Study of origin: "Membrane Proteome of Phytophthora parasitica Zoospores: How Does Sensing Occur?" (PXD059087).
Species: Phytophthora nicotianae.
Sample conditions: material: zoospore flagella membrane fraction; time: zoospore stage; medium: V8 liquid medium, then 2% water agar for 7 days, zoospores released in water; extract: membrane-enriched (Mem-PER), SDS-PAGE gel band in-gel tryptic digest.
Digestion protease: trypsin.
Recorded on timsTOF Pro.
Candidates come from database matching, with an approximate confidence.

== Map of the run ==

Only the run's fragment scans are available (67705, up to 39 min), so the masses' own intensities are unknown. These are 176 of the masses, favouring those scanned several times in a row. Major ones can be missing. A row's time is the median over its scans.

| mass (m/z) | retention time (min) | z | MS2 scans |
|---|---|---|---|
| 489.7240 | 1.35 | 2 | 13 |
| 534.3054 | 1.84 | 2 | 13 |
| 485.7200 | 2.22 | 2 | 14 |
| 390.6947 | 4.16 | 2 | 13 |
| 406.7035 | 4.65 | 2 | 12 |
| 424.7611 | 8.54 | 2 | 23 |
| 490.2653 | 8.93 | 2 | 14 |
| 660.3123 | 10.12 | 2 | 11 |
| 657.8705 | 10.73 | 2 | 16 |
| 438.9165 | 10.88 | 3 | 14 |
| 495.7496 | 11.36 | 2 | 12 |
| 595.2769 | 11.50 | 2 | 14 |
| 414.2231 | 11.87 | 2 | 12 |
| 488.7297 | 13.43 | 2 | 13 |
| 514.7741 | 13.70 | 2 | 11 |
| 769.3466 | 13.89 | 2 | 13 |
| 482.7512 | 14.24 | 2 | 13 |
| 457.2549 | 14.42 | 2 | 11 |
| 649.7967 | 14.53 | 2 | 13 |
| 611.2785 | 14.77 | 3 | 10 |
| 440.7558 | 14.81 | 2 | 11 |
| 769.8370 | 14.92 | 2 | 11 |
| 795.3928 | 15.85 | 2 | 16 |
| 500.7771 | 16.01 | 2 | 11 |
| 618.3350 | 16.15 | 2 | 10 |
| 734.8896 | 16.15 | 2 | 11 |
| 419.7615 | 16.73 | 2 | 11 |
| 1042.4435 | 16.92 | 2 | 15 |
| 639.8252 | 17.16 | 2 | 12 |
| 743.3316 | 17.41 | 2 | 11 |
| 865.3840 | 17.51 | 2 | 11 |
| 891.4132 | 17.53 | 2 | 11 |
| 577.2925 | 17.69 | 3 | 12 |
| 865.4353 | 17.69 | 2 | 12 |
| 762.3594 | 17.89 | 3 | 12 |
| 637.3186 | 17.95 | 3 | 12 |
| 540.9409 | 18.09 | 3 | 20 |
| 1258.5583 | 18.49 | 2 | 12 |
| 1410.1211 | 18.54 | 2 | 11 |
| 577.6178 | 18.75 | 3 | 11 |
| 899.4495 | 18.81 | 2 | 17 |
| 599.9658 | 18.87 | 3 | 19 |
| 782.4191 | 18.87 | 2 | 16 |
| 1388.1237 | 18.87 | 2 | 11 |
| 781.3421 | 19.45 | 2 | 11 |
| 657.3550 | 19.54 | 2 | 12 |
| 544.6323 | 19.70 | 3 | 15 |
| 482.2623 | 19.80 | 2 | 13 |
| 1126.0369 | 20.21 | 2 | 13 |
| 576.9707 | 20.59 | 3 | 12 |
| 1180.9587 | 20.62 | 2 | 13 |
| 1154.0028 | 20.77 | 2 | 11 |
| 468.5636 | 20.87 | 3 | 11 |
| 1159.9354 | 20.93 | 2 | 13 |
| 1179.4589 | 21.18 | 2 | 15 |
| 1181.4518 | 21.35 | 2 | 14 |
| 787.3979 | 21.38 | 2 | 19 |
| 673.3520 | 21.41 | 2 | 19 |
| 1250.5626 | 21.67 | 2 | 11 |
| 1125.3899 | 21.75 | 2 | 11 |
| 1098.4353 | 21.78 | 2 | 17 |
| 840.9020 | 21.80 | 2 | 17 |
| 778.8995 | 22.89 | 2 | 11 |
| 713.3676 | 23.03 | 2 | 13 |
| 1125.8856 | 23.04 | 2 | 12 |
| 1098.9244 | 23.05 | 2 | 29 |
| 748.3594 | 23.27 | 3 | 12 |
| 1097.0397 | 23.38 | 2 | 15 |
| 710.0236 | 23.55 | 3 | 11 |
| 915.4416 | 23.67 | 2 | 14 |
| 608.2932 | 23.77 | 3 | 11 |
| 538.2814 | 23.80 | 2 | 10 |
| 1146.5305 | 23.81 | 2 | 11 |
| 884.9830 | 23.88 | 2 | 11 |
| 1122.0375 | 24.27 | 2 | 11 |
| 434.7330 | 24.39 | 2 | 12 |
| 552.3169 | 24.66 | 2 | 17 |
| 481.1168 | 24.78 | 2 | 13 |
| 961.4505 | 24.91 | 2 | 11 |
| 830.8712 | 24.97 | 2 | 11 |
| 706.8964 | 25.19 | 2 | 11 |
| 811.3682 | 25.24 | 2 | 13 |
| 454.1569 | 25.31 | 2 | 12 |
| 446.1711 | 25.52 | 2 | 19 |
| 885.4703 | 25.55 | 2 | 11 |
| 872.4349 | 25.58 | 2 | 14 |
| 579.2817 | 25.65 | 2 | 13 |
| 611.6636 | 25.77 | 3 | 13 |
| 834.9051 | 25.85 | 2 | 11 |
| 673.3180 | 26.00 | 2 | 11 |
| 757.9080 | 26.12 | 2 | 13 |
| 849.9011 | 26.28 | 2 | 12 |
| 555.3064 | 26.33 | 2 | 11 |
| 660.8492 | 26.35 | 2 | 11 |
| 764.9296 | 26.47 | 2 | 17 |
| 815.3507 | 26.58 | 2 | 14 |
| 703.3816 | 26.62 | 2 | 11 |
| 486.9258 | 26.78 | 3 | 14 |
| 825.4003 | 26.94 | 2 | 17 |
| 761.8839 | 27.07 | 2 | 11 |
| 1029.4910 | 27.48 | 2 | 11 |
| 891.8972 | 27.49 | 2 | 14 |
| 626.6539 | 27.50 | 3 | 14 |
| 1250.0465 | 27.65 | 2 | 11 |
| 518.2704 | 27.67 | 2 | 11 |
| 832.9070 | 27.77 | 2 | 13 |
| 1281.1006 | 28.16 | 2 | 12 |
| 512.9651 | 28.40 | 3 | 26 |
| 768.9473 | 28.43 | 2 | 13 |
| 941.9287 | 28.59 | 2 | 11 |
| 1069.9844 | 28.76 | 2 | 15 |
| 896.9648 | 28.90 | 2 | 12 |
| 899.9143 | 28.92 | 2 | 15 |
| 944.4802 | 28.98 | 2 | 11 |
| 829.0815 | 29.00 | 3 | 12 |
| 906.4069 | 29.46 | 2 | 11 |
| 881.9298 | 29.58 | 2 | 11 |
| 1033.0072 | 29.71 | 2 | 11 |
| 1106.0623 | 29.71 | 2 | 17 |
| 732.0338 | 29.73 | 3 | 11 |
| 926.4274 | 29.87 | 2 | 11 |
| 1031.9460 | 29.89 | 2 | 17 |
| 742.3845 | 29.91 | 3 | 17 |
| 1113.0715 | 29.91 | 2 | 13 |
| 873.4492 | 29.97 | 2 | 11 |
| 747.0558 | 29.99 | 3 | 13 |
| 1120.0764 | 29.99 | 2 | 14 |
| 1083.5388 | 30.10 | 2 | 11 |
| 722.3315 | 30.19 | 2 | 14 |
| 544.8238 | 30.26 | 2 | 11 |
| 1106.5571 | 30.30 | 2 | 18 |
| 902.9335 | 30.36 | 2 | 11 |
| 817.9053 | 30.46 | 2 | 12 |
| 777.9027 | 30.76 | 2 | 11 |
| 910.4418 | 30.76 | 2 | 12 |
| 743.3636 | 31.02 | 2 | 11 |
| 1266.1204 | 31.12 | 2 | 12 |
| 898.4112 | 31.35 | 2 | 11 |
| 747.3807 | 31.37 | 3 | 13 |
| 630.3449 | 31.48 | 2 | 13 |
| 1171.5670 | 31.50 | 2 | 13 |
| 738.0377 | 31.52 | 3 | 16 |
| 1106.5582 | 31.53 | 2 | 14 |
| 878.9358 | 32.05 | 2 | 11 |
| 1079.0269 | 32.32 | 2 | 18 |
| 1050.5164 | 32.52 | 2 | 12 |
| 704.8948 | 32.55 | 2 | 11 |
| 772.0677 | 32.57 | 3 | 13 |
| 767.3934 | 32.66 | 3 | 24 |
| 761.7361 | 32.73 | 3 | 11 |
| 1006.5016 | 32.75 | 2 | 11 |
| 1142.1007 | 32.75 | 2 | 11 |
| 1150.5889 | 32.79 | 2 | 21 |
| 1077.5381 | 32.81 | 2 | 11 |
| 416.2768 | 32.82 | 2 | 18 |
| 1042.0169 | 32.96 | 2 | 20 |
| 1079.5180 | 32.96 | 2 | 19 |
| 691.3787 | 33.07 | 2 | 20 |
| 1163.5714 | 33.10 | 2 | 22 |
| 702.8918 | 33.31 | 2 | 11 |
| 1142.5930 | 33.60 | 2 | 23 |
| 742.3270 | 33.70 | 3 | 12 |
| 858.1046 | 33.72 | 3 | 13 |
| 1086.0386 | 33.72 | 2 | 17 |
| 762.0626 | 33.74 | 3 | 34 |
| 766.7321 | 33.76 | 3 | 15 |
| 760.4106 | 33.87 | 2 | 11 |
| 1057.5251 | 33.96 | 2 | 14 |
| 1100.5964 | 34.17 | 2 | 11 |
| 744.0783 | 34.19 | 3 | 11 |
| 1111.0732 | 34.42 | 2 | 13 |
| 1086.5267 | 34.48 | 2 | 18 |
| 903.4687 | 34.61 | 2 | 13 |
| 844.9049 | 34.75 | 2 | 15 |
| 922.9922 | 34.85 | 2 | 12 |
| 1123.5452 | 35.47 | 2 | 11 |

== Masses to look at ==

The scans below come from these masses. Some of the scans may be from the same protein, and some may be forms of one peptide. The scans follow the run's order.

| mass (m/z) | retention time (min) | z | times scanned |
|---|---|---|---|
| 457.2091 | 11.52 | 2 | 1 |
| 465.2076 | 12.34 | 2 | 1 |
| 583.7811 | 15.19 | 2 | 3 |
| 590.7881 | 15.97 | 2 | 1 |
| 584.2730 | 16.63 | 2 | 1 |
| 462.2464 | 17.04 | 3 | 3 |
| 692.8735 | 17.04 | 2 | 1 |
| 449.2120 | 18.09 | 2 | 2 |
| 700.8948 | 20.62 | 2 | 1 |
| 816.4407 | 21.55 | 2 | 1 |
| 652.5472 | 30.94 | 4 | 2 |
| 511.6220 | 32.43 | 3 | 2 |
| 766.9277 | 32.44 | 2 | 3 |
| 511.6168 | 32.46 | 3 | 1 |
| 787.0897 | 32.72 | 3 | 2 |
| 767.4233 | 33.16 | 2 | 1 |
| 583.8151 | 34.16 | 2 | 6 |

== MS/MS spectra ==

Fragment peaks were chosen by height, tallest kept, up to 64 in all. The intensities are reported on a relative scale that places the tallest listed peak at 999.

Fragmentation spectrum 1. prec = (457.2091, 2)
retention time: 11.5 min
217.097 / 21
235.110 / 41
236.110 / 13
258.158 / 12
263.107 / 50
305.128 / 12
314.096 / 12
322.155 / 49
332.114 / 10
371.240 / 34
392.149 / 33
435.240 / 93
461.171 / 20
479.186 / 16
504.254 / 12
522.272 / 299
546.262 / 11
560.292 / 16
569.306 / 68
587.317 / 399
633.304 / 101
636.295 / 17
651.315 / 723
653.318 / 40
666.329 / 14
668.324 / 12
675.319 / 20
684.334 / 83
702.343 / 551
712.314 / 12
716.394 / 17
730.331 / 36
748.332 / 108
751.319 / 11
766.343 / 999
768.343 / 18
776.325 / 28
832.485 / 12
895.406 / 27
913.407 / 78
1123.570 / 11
Annotated peaks: 766.343 = y6; 651.315 = y5; 702.343 = y6-64; 587.317 = y5-64; 522.272 = y4; 748.332 = y6-18; 633.304 = y5-18; 435.240 = y3; 913.407 = precursor; 263.107 = b2; 322.155 = y2; 235.110 = a2; 371.240 = y3-64; 392.149 = b3; 461.171 = b4-18; 305.128 = y2-17; 258.158 = y2-64
Putative peptide: FDESIM[+15.9949]R [high, 99%]

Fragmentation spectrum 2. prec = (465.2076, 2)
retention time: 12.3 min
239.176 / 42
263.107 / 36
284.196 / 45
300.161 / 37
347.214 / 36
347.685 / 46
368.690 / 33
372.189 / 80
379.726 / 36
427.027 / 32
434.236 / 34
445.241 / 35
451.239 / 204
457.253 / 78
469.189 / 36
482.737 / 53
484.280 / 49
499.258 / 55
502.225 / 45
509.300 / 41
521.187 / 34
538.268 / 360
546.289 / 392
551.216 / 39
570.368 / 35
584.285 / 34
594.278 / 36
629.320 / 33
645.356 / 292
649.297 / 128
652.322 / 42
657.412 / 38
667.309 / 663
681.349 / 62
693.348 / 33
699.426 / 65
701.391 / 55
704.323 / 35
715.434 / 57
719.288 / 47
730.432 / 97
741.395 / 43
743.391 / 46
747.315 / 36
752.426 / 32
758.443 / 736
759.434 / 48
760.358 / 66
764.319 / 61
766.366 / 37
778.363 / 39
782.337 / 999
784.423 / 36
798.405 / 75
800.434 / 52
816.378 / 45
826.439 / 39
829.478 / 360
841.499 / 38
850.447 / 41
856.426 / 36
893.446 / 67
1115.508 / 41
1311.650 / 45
Relative to scan 1, the neutral mass is about 16.00 Da heavier. Recurring here: that scan's b2. Moved by the same mass: scan 1's y3 to 451.239, y4 to 538.268, y5 to 667.309, y6 to 782.337.
Annotated peaks: 782.337 = y6; 667.309 = y5; 538.268 = y4; 451.239 = y3; 649.297 = y5-18; 764.319 = y6-18; 263.107 = b2
Putative peptide: FDESIM[+31.9898]R [fairly high, 90%]

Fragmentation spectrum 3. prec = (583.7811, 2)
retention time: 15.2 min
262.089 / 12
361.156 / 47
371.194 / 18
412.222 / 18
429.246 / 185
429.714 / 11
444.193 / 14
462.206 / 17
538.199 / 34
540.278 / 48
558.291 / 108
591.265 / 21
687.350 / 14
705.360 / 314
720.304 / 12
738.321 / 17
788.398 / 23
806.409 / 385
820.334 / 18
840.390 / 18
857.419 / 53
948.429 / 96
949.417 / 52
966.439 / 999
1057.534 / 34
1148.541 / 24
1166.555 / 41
Annotated peaks: 966.439 = y8; 806.409 = y7; 705.360 = y6; 429.246 = y4; 558.291 = y5; 948.429 = y8-18; 949.417 = b8; 540.278 = y5-18; 361.156 = b3; 1166.555 = precursor; 538.199 = int C[+57.0215]TFE; 788.398 = y7-18; 591.265 = b5-18; 412.222 = y4-17; 462.206 = b4; 738.321 = b6; 687.350 = y6-18; 444.193 = b4-18; 720.304 = b6-18; 262.089 = int C[+57.0215]T
Putative peptide: SIC[+57.0215]TFEPNAK [high, 99%]

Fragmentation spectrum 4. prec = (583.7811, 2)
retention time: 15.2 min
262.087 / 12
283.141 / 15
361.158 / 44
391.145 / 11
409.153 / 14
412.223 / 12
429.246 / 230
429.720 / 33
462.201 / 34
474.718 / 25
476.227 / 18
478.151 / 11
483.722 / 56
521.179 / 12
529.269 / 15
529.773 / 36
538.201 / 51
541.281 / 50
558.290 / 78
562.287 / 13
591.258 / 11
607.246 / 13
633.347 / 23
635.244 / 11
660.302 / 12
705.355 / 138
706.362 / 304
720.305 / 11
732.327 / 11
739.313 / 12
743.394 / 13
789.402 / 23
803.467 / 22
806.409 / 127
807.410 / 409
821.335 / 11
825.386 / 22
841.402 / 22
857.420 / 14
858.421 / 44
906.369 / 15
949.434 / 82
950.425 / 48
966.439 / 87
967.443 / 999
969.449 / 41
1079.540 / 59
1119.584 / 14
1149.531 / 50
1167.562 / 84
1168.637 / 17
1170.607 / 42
Same precursor as scan 3 and at about the same time. Recurring here: that scan's b3, b4, y4, y5, y6, y7 and y8.
Annotated peaks: 429.246 = y4; 705.355 = y6; 806.409 = y7; 966.439 = y8; 558.290 = y5; 1079.540 = y9; 483.722 = y8^2; 538.201 = int C[+57.0215]TFE; 361.158 = b3; 462.201 = b4; 474.718 = y8-18^2; 283.141 = int PNA; 409.153 = int C[+57.0215]TF; 412.223 = y4-17; 391.145 = int C[+57.0215]TF-18; 720.305 = b6-18; 591.258 = b5-18
Putative peptide: SIC[+57.0215]TFEPNAK [high, 99%]

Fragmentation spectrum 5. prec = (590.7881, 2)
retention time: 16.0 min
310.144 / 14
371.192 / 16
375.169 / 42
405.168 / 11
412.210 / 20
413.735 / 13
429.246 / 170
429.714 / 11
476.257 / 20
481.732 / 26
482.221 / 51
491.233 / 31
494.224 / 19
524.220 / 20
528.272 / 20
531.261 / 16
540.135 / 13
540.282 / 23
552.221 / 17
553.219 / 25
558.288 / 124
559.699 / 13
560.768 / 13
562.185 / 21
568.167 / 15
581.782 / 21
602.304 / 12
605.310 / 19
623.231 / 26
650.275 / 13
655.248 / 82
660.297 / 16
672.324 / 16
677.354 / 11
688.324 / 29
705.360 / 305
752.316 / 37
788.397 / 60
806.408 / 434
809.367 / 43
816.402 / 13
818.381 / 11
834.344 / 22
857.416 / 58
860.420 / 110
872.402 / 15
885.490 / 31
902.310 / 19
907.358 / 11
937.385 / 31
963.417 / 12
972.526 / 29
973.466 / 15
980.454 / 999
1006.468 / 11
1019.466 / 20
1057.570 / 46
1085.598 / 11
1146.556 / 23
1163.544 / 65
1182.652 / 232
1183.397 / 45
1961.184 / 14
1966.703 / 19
Against scan 3, the neutral mass is about 14.01 Da heavier. Recurring here: scan 3's y4, y5, y6 and y7. Shifted by that mass: scan 3's b3 to 375.169, b8 to 963.417, y8 to 980.454.
Annotated peaks: 980.454 = y8; 806.408 = y7; 705.360 = y6; 429.246 = y4; 558.288 = y5; 788.397 = y7-18; 482.221 = y8-17^2; 375.169 = b3; 752.316 = b6; 688.324 = y6-17; 481.732 = y8-18^2; 540.282 = y5-18; 581.782 = precursor-18^2; 963.417 = b8
Putative peptide: SIC[+71.0371]TFEPNAK [fairly high, 90%]

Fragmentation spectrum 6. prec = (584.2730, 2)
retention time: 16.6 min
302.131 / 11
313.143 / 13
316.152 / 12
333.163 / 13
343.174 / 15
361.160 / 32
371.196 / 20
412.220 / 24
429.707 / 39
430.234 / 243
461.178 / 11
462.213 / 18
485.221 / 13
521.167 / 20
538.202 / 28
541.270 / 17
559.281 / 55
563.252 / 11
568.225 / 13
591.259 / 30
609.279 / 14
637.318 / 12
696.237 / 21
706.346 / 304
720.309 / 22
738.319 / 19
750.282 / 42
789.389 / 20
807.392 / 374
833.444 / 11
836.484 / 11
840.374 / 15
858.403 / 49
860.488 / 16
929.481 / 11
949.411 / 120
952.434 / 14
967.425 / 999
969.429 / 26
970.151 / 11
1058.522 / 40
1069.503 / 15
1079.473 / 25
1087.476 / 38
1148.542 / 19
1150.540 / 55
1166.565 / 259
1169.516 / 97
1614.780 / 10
Relative to scan 3, this peptide measures about 0.98 Da heavier. Recurring here: scan 3's b3, b4 and b6. Shifted by that mass: that scan's y4 to 430.234, y5 to 559.281, y6 to 706.346, y7 to 807.392, y8 to 967.425.
Annotated peaks: 967.425 = y8; 807.392 = y7; 706.346 = y6; 430.234 = y4; 949.411 = y8-18; 559.281 = y5; 361.160 = b3; 591.259 = b5-18; 538.202 = int C[+57.0215]TFE; 412.220 = y4-18; 720.309 = b6-18; 789.389 = y7-18; 738.319 = b6; 462.213 = b4; 541.270 = y5-18; 609.279 = b5; 333.163 = a3; 316.152 = y3-17
Putative peptide: SIC[+57.0215]TFEPN[+0.9840]AK [high, 98%]

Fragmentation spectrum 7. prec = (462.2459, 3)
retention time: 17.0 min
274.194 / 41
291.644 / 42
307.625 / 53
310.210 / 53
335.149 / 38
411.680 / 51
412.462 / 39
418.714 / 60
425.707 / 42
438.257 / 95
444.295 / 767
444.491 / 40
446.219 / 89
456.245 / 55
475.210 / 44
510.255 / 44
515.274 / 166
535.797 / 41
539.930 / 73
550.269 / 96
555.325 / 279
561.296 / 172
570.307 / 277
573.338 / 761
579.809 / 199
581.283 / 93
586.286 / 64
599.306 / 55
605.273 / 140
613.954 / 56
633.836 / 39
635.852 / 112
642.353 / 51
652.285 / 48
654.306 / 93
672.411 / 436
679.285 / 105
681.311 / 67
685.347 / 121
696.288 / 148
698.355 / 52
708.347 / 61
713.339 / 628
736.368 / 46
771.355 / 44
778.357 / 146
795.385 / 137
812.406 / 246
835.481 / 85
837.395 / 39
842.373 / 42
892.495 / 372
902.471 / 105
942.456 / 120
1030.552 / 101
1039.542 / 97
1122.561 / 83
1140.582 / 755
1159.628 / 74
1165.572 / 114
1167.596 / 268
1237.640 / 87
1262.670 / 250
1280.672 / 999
Annotated peaks: 444.295 = y4; 573.338 = y5; 1140.582 = y10-17; 713.339 = b6; 672.411 = y6; 892.495 = y8; 555.325 = y5-18; 570.307 = y10-18^2; 812.406 = b7; 515.274 = y9^2; 795.385 = b7-17; 685.347 = a6; 635.852 = y11^2; 550.269 = b5; 835.481 = y7; 456.245 = precursor-18^3
Putative peptide: NIQHGYVEGLVR [fairly high, 90%]

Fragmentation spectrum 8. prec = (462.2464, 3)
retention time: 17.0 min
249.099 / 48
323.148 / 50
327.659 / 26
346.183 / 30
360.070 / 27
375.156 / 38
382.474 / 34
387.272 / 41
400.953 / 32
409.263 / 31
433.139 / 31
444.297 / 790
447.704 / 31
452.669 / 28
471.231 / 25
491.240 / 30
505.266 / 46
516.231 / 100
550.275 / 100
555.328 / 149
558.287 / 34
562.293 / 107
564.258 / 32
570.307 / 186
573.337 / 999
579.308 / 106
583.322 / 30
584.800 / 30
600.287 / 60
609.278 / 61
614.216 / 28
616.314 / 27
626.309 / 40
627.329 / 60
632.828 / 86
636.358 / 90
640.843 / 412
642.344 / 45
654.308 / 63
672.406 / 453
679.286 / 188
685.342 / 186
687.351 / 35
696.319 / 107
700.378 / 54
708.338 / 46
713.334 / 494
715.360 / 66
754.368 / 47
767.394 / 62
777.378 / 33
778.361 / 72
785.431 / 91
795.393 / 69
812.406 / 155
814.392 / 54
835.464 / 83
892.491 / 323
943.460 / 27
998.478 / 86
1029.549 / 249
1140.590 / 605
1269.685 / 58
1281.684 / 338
The same precursor as scan 7 and at about the same time. The peaks in common include that scan's b5, b6, b7, y4, y5, y6, y7 and y8.
Annotated peaks: 573.337 = y5; 444.297 = y4; 1140.590 = y10-17; 713.334 = b6; 672.406 = y6; 892.491 = y8; 1029.549 = y9; 570.307 = y10-18^2; 685.342 = a6; 812.406 = b7; 555.328 = y5-18; 579.308 = y10^2; 550.275 = b5; 998.478 = b9; 835.464 = y7; 323.148 = int QHG; 387.272 = y3; 471.231 = b8^2
Putative peptide: NIQHGYVEGLVR [fairly high, 90%]

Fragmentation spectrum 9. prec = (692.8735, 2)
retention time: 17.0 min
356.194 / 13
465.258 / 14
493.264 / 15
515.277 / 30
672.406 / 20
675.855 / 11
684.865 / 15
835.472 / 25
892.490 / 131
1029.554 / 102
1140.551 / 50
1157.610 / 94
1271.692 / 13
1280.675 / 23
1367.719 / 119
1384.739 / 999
The same neutral mass as scan 8, at another charge and at about the same time. Shared peaks include that scan's y6, y7, y8 and y9.
Annotated peaks: 1384.739 = precursor; 892.490 = y8; 1029.554 = y9; 1157.610 = y10; 515.277 = y9^2; 835.472 = y7; 672.406 = y6; 356.194 = b3
Putative peptide: NIQHGYVEGLVR [fairly high, 90%]

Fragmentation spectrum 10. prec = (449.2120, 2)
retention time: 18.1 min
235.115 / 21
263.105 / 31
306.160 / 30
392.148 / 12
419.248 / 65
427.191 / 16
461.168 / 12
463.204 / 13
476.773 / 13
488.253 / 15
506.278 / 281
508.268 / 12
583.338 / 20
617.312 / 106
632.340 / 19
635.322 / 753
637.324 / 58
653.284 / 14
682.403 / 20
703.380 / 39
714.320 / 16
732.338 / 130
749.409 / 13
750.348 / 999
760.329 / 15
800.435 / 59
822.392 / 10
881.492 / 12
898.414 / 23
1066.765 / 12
Against scan 1, this peptide measures about 15.99 Da lighter. The peaks in common include scan 1's b2 and b3. Shifted by that mass: that scan's y2 to 306.160, y3 to 419.248, y4 to 506.278, y5 to 635.322, y6 to 750.348.
Annotated peaks: 750.348 = y6; 635.322 = y5; 506.278 = y4; 732.338 = y6-18; 617.312 = y5-18; 419.248 = y3; 263.105 = b2; 306.160 = y2; 461.168 = b4-18; 392.148 = b3
Putative peptide: FDESIMR [high, 99%]

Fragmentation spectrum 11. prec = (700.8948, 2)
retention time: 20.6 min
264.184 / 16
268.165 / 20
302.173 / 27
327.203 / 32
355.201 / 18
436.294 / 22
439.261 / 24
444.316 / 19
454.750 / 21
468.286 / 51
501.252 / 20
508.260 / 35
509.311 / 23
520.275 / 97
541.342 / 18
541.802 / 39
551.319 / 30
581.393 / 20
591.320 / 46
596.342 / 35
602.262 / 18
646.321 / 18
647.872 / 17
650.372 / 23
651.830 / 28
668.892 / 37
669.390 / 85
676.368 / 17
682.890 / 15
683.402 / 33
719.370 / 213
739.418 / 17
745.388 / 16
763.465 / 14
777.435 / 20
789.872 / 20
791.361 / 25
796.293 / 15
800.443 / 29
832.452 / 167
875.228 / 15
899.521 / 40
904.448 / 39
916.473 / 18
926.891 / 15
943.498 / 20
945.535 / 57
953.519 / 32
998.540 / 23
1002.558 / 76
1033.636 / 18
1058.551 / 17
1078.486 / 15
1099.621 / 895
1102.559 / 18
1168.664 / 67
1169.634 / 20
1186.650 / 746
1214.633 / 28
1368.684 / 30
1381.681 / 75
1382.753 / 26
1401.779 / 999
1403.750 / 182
Annotated peaks: 1099.621 = y11; 1186.650 = y12; 719.370 = y7; 832.452 = y8; 520.275 = y5; 1002.558 = y10; 945.535 = y9; 591.320 = y6; 541.802 = y11-17^2; 551.319 = b6-18; 302.173 = b3; 509.311 = int PGLIQ; 650.372 = y13^2; 268.165 = int PGL; 1169.634 = y12-17; 355.201 = int ISPG
Putative peptide: TISPGLIQAGTTNK [high, 99%]

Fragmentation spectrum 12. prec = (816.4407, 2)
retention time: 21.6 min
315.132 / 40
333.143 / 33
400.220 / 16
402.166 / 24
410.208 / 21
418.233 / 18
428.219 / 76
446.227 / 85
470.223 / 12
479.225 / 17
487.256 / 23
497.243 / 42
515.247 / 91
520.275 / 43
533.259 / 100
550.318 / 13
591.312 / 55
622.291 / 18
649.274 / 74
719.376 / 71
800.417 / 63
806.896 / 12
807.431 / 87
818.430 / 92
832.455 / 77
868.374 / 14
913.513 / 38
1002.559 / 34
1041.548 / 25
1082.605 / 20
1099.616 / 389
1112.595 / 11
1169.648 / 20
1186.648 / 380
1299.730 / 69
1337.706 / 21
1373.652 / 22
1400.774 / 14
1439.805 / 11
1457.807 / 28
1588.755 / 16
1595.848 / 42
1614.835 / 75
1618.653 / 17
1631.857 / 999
Against scan 11, the neutral mass is about 231.09 Da heavier. Shared peaks include that scan's y5, y6, y7, y8, y10, y11 and y12. Shifted by that mass: scan 11's b3 to 533.259 (b6 here).
Annotated peaks: 1631.857 = precursor; 1099.616 = y11; 1186.648 = y12; 533.259 = b6; 515.247 = b6-18; 807.431 = precursor-18^2; 446.227 = b5; 832.455 = y8; 428.219 = b5-18; 719.376 = y7; 1299.730 = y13; 800.417 = b9; 591.312 = y6; 520.275 = y5; 315.132 = b4-18; 913.513 = b10; 1002.559 = y10; 333.143 = b4; 1457.807 = y15; 1041.548 = b11; 1082.605 = y11-17; 418.233 = a5; 1400.774 = y14; 550.318 = y11^2; 1112.595 = b12; 1439.805 = y15-18
Putative peptide: SSGTISPGLIQAGTTNK [high, 99%]

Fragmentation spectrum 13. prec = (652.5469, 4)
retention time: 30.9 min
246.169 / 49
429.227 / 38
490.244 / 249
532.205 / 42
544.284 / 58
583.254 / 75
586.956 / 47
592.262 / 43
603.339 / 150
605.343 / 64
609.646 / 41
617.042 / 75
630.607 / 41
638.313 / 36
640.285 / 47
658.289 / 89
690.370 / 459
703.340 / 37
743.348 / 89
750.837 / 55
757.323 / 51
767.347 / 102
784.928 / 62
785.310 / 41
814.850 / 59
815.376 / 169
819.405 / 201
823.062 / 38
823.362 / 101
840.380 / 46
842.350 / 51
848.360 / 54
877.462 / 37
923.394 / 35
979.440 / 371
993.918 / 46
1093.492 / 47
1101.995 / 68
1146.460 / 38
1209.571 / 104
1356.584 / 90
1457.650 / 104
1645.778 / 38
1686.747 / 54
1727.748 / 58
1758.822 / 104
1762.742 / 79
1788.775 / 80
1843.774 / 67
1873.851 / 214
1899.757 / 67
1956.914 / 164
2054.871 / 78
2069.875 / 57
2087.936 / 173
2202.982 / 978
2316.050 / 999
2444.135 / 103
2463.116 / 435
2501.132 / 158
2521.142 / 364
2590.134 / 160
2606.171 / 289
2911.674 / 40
Annotated peaks: 2316.050 = y19; 2202.982 = y18; 690.370 = y6; 2463.116 = y20; 979.440 = y8; 490.244 = y4; 1873.851 = y15; 819.405 = y7; 2087.936 = y17; 603.339 = y5; 1758.822 = y14; 1788.775 = b15; 1101.995 = y18^2; 750.837 = b13^2; 1093.492 = y18-17^2; 993.918 = b17-18^2
Putative peptide: SGFLDDVDYHHLTQC[+57.0215]ESLEDVK [high, 99%]

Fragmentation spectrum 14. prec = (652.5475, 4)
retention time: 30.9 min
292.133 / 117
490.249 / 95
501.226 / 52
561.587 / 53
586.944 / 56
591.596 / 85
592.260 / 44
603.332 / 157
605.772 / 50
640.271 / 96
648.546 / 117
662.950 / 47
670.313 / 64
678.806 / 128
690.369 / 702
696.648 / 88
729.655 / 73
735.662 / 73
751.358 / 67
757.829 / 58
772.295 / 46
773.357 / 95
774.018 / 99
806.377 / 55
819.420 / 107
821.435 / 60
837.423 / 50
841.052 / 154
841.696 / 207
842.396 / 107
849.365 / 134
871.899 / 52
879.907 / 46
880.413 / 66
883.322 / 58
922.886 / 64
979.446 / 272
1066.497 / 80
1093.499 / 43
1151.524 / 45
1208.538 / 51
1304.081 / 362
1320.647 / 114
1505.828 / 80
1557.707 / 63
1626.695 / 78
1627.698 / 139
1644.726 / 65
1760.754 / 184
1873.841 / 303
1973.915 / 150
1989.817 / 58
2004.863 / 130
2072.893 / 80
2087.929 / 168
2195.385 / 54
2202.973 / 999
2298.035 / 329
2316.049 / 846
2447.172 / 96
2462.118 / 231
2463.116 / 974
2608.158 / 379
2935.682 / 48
The same precursor as scan 13 and at about the same time. Recurring here: that scan's y6, y7, y8, y15, y17, y18, y19 and y20.
Annotated peaks: 2202.973 = y18; 2463.116 = y20; 2316.049 = y19; 690.369 = y6; 1304.081 = precursor^2; 2298.035 = y19-18; 1873.841 = y15; 979.446 = y8; 2087.929 = y17; 603.332 = y5; 849.365 = b8; 2004.863 = b17; 292.133 = b3; 819.420 = y7; 490.249 = y4; 696.648 = y17^3; 880.413 = y14^2 iso1; 586.944 = y14^3; 1208.538 = y10; 879.907 = y14^2
Putative peptide: SGFLDDVDYHHLTQC[+57.0215]ESLEDVK [high, 99%]

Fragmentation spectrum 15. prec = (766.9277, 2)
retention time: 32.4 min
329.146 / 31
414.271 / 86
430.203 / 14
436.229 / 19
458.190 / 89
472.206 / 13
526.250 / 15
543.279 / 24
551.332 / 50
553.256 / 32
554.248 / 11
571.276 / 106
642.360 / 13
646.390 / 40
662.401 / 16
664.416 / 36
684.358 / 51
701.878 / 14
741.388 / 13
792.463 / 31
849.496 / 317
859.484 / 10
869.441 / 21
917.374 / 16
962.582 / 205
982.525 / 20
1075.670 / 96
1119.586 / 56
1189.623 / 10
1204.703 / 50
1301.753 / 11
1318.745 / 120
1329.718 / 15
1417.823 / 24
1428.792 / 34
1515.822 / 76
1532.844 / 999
Annotated peaks: 1532.844 = precursor; 849.496 = y8; 962.582 = y9; 1318.745 = y12; 571.276 = b5; 1075.670 = y10; 458.190 = b4; 414.271 = y4; 1119.586 = b10; 684.358 = b6; 551.332 = y5; 1204.703 = y11; 664.416 = y6; 553.256 = b5-18; 329.146 = b3; 1417.823 = y13; 543.279 = a5; 869.441 = b8; 982.525 = b9; 436.229 = int GQLH; 1329.718 = b12; 741.388 = b7; 554.248 = b5-17
Putative peptide: DVNELIGQLHPLGK [high, 99%]

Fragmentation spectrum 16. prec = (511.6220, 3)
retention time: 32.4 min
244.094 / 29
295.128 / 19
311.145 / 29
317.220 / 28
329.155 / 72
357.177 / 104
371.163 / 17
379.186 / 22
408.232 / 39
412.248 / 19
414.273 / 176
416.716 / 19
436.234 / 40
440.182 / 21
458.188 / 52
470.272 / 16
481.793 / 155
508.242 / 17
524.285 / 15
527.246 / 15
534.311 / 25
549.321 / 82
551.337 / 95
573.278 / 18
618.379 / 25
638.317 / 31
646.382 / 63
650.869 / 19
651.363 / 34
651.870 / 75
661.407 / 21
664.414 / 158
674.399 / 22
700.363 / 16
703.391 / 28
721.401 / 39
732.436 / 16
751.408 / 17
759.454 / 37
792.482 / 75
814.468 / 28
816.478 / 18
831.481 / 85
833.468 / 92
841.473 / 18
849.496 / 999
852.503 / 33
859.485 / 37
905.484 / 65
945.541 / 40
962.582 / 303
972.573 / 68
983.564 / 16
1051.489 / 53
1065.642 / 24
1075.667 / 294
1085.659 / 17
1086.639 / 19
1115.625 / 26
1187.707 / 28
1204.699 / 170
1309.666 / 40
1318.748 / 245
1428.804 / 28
The same neutral mass as scan 15, at another charge and at about the same time. Shared peaks include scan 15's y4, y5, y6, y8, y9, y10, y11 and y12.
Annotated peaks: 849.496 = y8; 962.582 = y9; 1075.667 = y10; 1318.748 = y12; 414.273 = y4; 1204.699 = y11; 664.414 = y6; 481.793 = y9^2; 357.177 = int NEL; 551.337 = y5; 792.482 = y7; 458.188 = b4; 436.234 = int GQLH; 945.541 = y9-17; 651.363 = y12-17^2; 244.094 = int NE; 317.220 = y3; 534.311 = y5-17; 440.182 = b4-18; 650.869 = y12-18^2
Putative peptide: DVNELIGQLHPLGK [high, 99%]

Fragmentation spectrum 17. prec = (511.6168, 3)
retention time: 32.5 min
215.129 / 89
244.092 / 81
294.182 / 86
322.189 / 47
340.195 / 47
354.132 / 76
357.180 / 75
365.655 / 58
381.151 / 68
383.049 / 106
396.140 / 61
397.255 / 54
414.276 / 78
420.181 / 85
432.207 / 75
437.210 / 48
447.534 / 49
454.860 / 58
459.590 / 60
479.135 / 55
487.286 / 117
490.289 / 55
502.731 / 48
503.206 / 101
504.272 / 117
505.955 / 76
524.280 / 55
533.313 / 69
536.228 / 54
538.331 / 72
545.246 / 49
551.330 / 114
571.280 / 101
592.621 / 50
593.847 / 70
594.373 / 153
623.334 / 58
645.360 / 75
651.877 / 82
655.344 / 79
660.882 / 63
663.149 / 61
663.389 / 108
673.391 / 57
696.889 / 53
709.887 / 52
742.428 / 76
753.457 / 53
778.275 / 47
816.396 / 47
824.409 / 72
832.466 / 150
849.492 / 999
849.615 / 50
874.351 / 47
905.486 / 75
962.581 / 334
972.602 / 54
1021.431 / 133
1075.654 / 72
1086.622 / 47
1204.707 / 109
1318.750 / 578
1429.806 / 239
Same neutral mass as scan 15, at another charge and at about the same time. Recurring here: that scan's b5, y4, y5, y8, y9, y10, y11 and y12.
Annotated peaks: 849.492 = y8; 1318.750 = y12; 962.581 = y9; 832.466 = y8-17; 551.330 = y5; 1204.707 = y11; 571.280 = b5; 244.092 = int NE; 414.276 = y4; 357.180 = int NEL; 538.331 = y10^2; 1075.654 = y10; 593.847 = y11-18^2
Putative peptide: DVNELIGQLHPLGK [fairly high, 90%]

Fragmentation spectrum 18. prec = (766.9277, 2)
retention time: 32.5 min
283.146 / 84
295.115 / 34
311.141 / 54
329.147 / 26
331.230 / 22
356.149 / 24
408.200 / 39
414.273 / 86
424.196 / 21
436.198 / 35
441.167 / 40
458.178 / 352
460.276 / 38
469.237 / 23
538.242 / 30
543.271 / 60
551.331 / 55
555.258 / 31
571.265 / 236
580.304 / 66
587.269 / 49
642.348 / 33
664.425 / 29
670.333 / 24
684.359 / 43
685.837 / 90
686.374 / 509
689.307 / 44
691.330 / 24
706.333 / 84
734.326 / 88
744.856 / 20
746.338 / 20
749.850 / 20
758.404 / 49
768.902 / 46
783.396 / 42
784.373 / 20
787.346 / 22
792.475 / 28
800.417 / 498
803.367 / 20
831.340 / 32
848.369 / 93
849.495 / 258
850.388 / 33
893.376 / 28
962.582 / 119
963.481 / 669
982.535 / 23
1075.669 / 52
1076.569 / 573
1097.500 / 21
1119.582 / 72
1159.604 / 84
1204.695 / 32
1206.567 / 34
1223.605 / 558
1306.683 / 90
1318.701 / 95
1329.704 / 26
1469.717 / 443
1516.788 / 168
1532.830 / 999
The same precursor as scan 15 and at about the same time. Shared peaks include scan 15's b12, y4, y5, y6, y8, y9, y10 and y11.
Annotated peaks: 849.495 = y8; 962.582 = y9; 414.273 = y4; 1119.582 = b10; 551.331 = y5; 311.141 = b3-18; 1075.669 = y10; 758.404 = precursor-17^2; 684.359 = b6; 441.167 = b4-17; 1204.695 = y11; 664.425 = y6; 792.475 = y7; 1329.704 = b12; 329.147 = b3; 982.535 = b9
Putative peptide: DVNELIGQLHPLGK [high, 99%]
Likely also present: YFM[+15.9949]LYNPEELAK, charge 2, m/z 767.37; its peaks: 458.178 = b3; 460.276 = y4; 686.374 = y6; 734.326 = b5; 800.417 = y7; 848.369 = b6; 963.481 = y8; 1076.569 = y9; 1223.605 = y10

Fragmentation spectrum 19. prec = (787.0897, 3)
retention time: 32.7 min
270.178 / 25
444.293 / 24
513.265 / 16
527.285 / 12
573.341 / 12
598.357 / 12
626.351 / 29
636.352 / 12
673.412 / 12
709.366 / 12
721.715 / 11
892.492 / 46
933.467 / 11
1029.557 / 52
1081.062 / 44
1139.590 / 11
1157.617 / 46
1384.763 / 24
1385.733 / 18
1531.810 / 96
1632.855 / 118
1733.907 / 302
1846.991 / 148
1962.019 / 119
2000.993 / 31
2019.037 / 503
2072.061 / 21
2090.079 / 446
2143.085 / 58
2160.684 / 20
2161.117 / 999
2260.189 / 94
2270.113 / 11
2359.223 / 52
Compared with scan 9, this peptide measures about 974.51 Da heavier. The peaks in common include scan 9's y8, y9 and y10.
Annotated peaks: 2161.117 = y20; 2019.037 = y18; 2090.079 = y19; 1733.907 = y15; 1846.991 = y16; 1962.019 = y17; 1632.855 = y14; 1531.810 = y13; 2260.189 = y21; 2143.085 = y20-18; 1029.557 = y9; 1157.617 = y10; 892.492 = y8; 1081.062 = y20^2; 626.351 = b7; 444.293 = y4; 2072.061 = y19-18; 513.265 = b6; 598.357 = a7; 573.341 = y5; 1139.590 = y10-18
Putative peptide: VVAAGDITTFNIQHGYVEGLVR [high, 99%]

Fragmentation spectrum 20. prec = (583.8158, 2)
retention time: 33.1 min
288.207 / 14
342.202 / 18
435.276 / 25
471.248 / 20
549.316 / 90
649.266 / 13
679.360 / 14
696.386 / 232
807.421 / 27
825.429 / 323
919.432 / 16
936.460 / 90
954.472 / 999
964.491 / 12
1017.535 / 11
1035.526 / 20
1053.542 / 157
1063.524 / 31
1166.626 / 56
Annotated peaks: 954.472 = y7; 825.429 = y6; 696.386 = y5; 1053.542 = y8; 549.316 = y4; 936.460 = y7-18; 1166.626 = precursor; 807.421 = y6-18; 435.276 = y3; 1035.526 = y8-18; 471.248 = b4; 342.202 = b3; 679.360 = y5-17; 288.207 = y2
Putative peptide: LVEEFNFLR [high, 99%]

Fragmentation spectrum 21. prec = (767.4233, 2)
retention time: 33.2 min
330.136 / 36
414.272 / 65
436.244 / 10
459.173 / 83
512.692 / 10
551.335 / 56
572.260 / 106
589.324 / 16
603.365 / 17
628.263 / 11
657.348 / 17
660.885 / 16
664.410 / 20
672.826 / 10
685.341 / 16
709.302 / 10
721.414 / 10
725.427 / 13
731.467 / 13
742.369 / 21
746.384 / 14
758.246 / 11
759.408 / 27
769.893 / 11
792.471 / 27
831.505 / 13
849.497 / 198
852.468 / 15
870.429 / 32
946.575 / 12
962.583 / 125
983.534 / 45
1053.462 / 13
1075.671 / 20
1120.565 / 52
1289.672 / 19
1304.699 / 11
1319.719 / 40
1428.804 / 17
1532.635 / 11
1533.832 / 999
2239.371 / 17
Compared with scan 16, the neutral mass is about 0.99 Da heavier. Shared peaks include scan 16's y4, y5, y6, y7, y8, y9 and y10. Shifted by that mass: that scan's b4 to 459.173, y12 to 1319.719.
Annotated peaks: 1533.832 = precursor; 849.497 = y8; 962.583 = y9; 572.260 = b5; 459.173 = b4; 414.272 = y4; 551.335 = y5; 1120.565 = b10; 1319.719 = y12; 330.136 = b3; 870.429 = b8; 792.471 = y7; 742.369 = b7; 664.410 = y6; 1075.671 = y10; 657.348 = b12-17^2; 685.341 = b6
Putative peptide: DVN[+0.9840]ELIGQLHPLGK [high, 98%]

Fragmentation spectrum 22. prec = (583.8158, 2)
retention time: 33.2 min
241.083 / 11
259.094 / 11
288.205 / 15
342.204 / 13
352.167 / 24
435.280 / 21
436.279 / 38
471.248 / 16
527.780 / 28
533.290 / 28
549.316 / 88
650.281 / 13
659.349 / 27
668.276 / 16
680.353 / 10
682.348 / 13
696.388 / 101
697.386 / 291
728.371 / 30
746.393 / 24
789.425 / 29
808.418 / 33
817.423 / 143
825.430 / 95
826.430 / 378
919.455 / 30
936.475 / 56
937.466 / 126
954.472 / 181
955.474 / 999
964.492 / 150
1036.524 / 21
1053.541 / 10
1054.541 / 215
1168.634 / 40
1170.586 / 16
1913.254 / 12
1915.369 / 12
The same precursor as scan 20 and at about the same time. The peaks in common include scan 20's b3, b4, y2, y4, y5, y6, y7 and y8.
Annotated peaks: 954.472 = y7; 696.388 = y5; 825.430 = y6; 549.316 = y4; 1036.524 = y8-17; 471.248 = b4; 288.205 = y2; 342.204 = b3; 1053.541 = y8
Putative peptide: LVEEFNFLR [high, 99%]

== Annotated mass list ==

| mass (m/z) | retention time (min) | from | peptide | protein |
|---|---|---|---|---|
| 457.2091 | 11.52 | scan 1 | FDESIM[+15.9949]R | H-or Na-translocating F-type (A0A0W8C574) |
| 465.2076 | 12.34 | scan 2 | FDESIM[+31.9898]R | H-or Na-translocating F-type (A0A0W8C574) |
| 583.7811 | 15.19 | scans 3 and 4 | SIC[+57.0215]TFEPNAK | H-or Na-translocating F-type (A0A0W8C574) |
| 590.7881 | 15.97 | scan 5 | SIC[+71.0371]TFEPNAK | H-or Na-translocating F-type (A0A0W8C574) |
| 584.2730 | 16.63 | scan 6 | SIC[+57.0215]TFEPN[+0.9840]AK | H-or Na-translocating F-type (A0A0W8C574) |
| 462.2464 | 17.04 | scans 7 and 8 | NIQHGYVEGLVR | H-or Na-translocating F-type (A0A0W8C574) |
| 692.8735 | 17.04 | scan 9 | NIQHGYVEGLVR | H-or Na-translocating F-type (A0A0W8C574) |
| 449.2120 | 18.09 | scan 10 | FDESIMR | H-or Na-translocating F-type (A0A0W8C574) |
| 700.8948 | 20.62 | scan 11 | TISPGLIQAGTTNK | H-or Na-translocating F-type (A0A0W8C574) |
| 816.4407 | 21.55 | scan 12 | SSGTISPGLIQAGTTNK | H-or Na-translocating F-type (A0A0W8C574) |
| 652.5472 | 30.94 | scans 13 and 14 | SGFLDDVDYHHLTQC[+57.0215]ESLEDVK | H-or Na-translocating F-type (A0A0W8C574) |
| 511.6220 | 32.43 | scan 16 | DVNELIGQLHPLGK | H-or Na-translocating F-type (A0A0W8C574) |
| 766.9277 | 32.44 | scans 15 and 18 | DVNELIGQLHPLGK | H-or Na-translocating F-type (A0A0W8C574) |
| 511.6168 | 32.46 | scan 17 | DVNELIGQLHPLGK | H-or Na-translocating F-type (A0A0W8C574) |
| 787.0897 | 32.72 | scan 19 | VVAAGDITTFNIQHGYVEGLVR | H-or Na-translocating F-type (A0A0W8C574) |
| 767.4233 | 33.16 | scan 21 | DVN[+0.9840]ELIGQLHPLGK | H-or Na-translocating F-type (A0A0W8C574) |
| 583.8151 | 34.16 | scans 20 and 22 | LVEEFNFLR | H-or Na-translocating F-type (A0A0W8C574) |

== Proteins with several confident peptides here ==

- Scans 1, 2, 3, 4, 5, 6, 7, 8, 9, 10, 11, 12, 13, 14, 15, 16, 17, 18, 19, 20, 21 and 22: 9 peptides of H-or Na-translocating F-type (AM587_10006155, A0A0W8C574). These scans cover residues 2-23, 27-48, 64-89 and 124-154 of its 742 residues.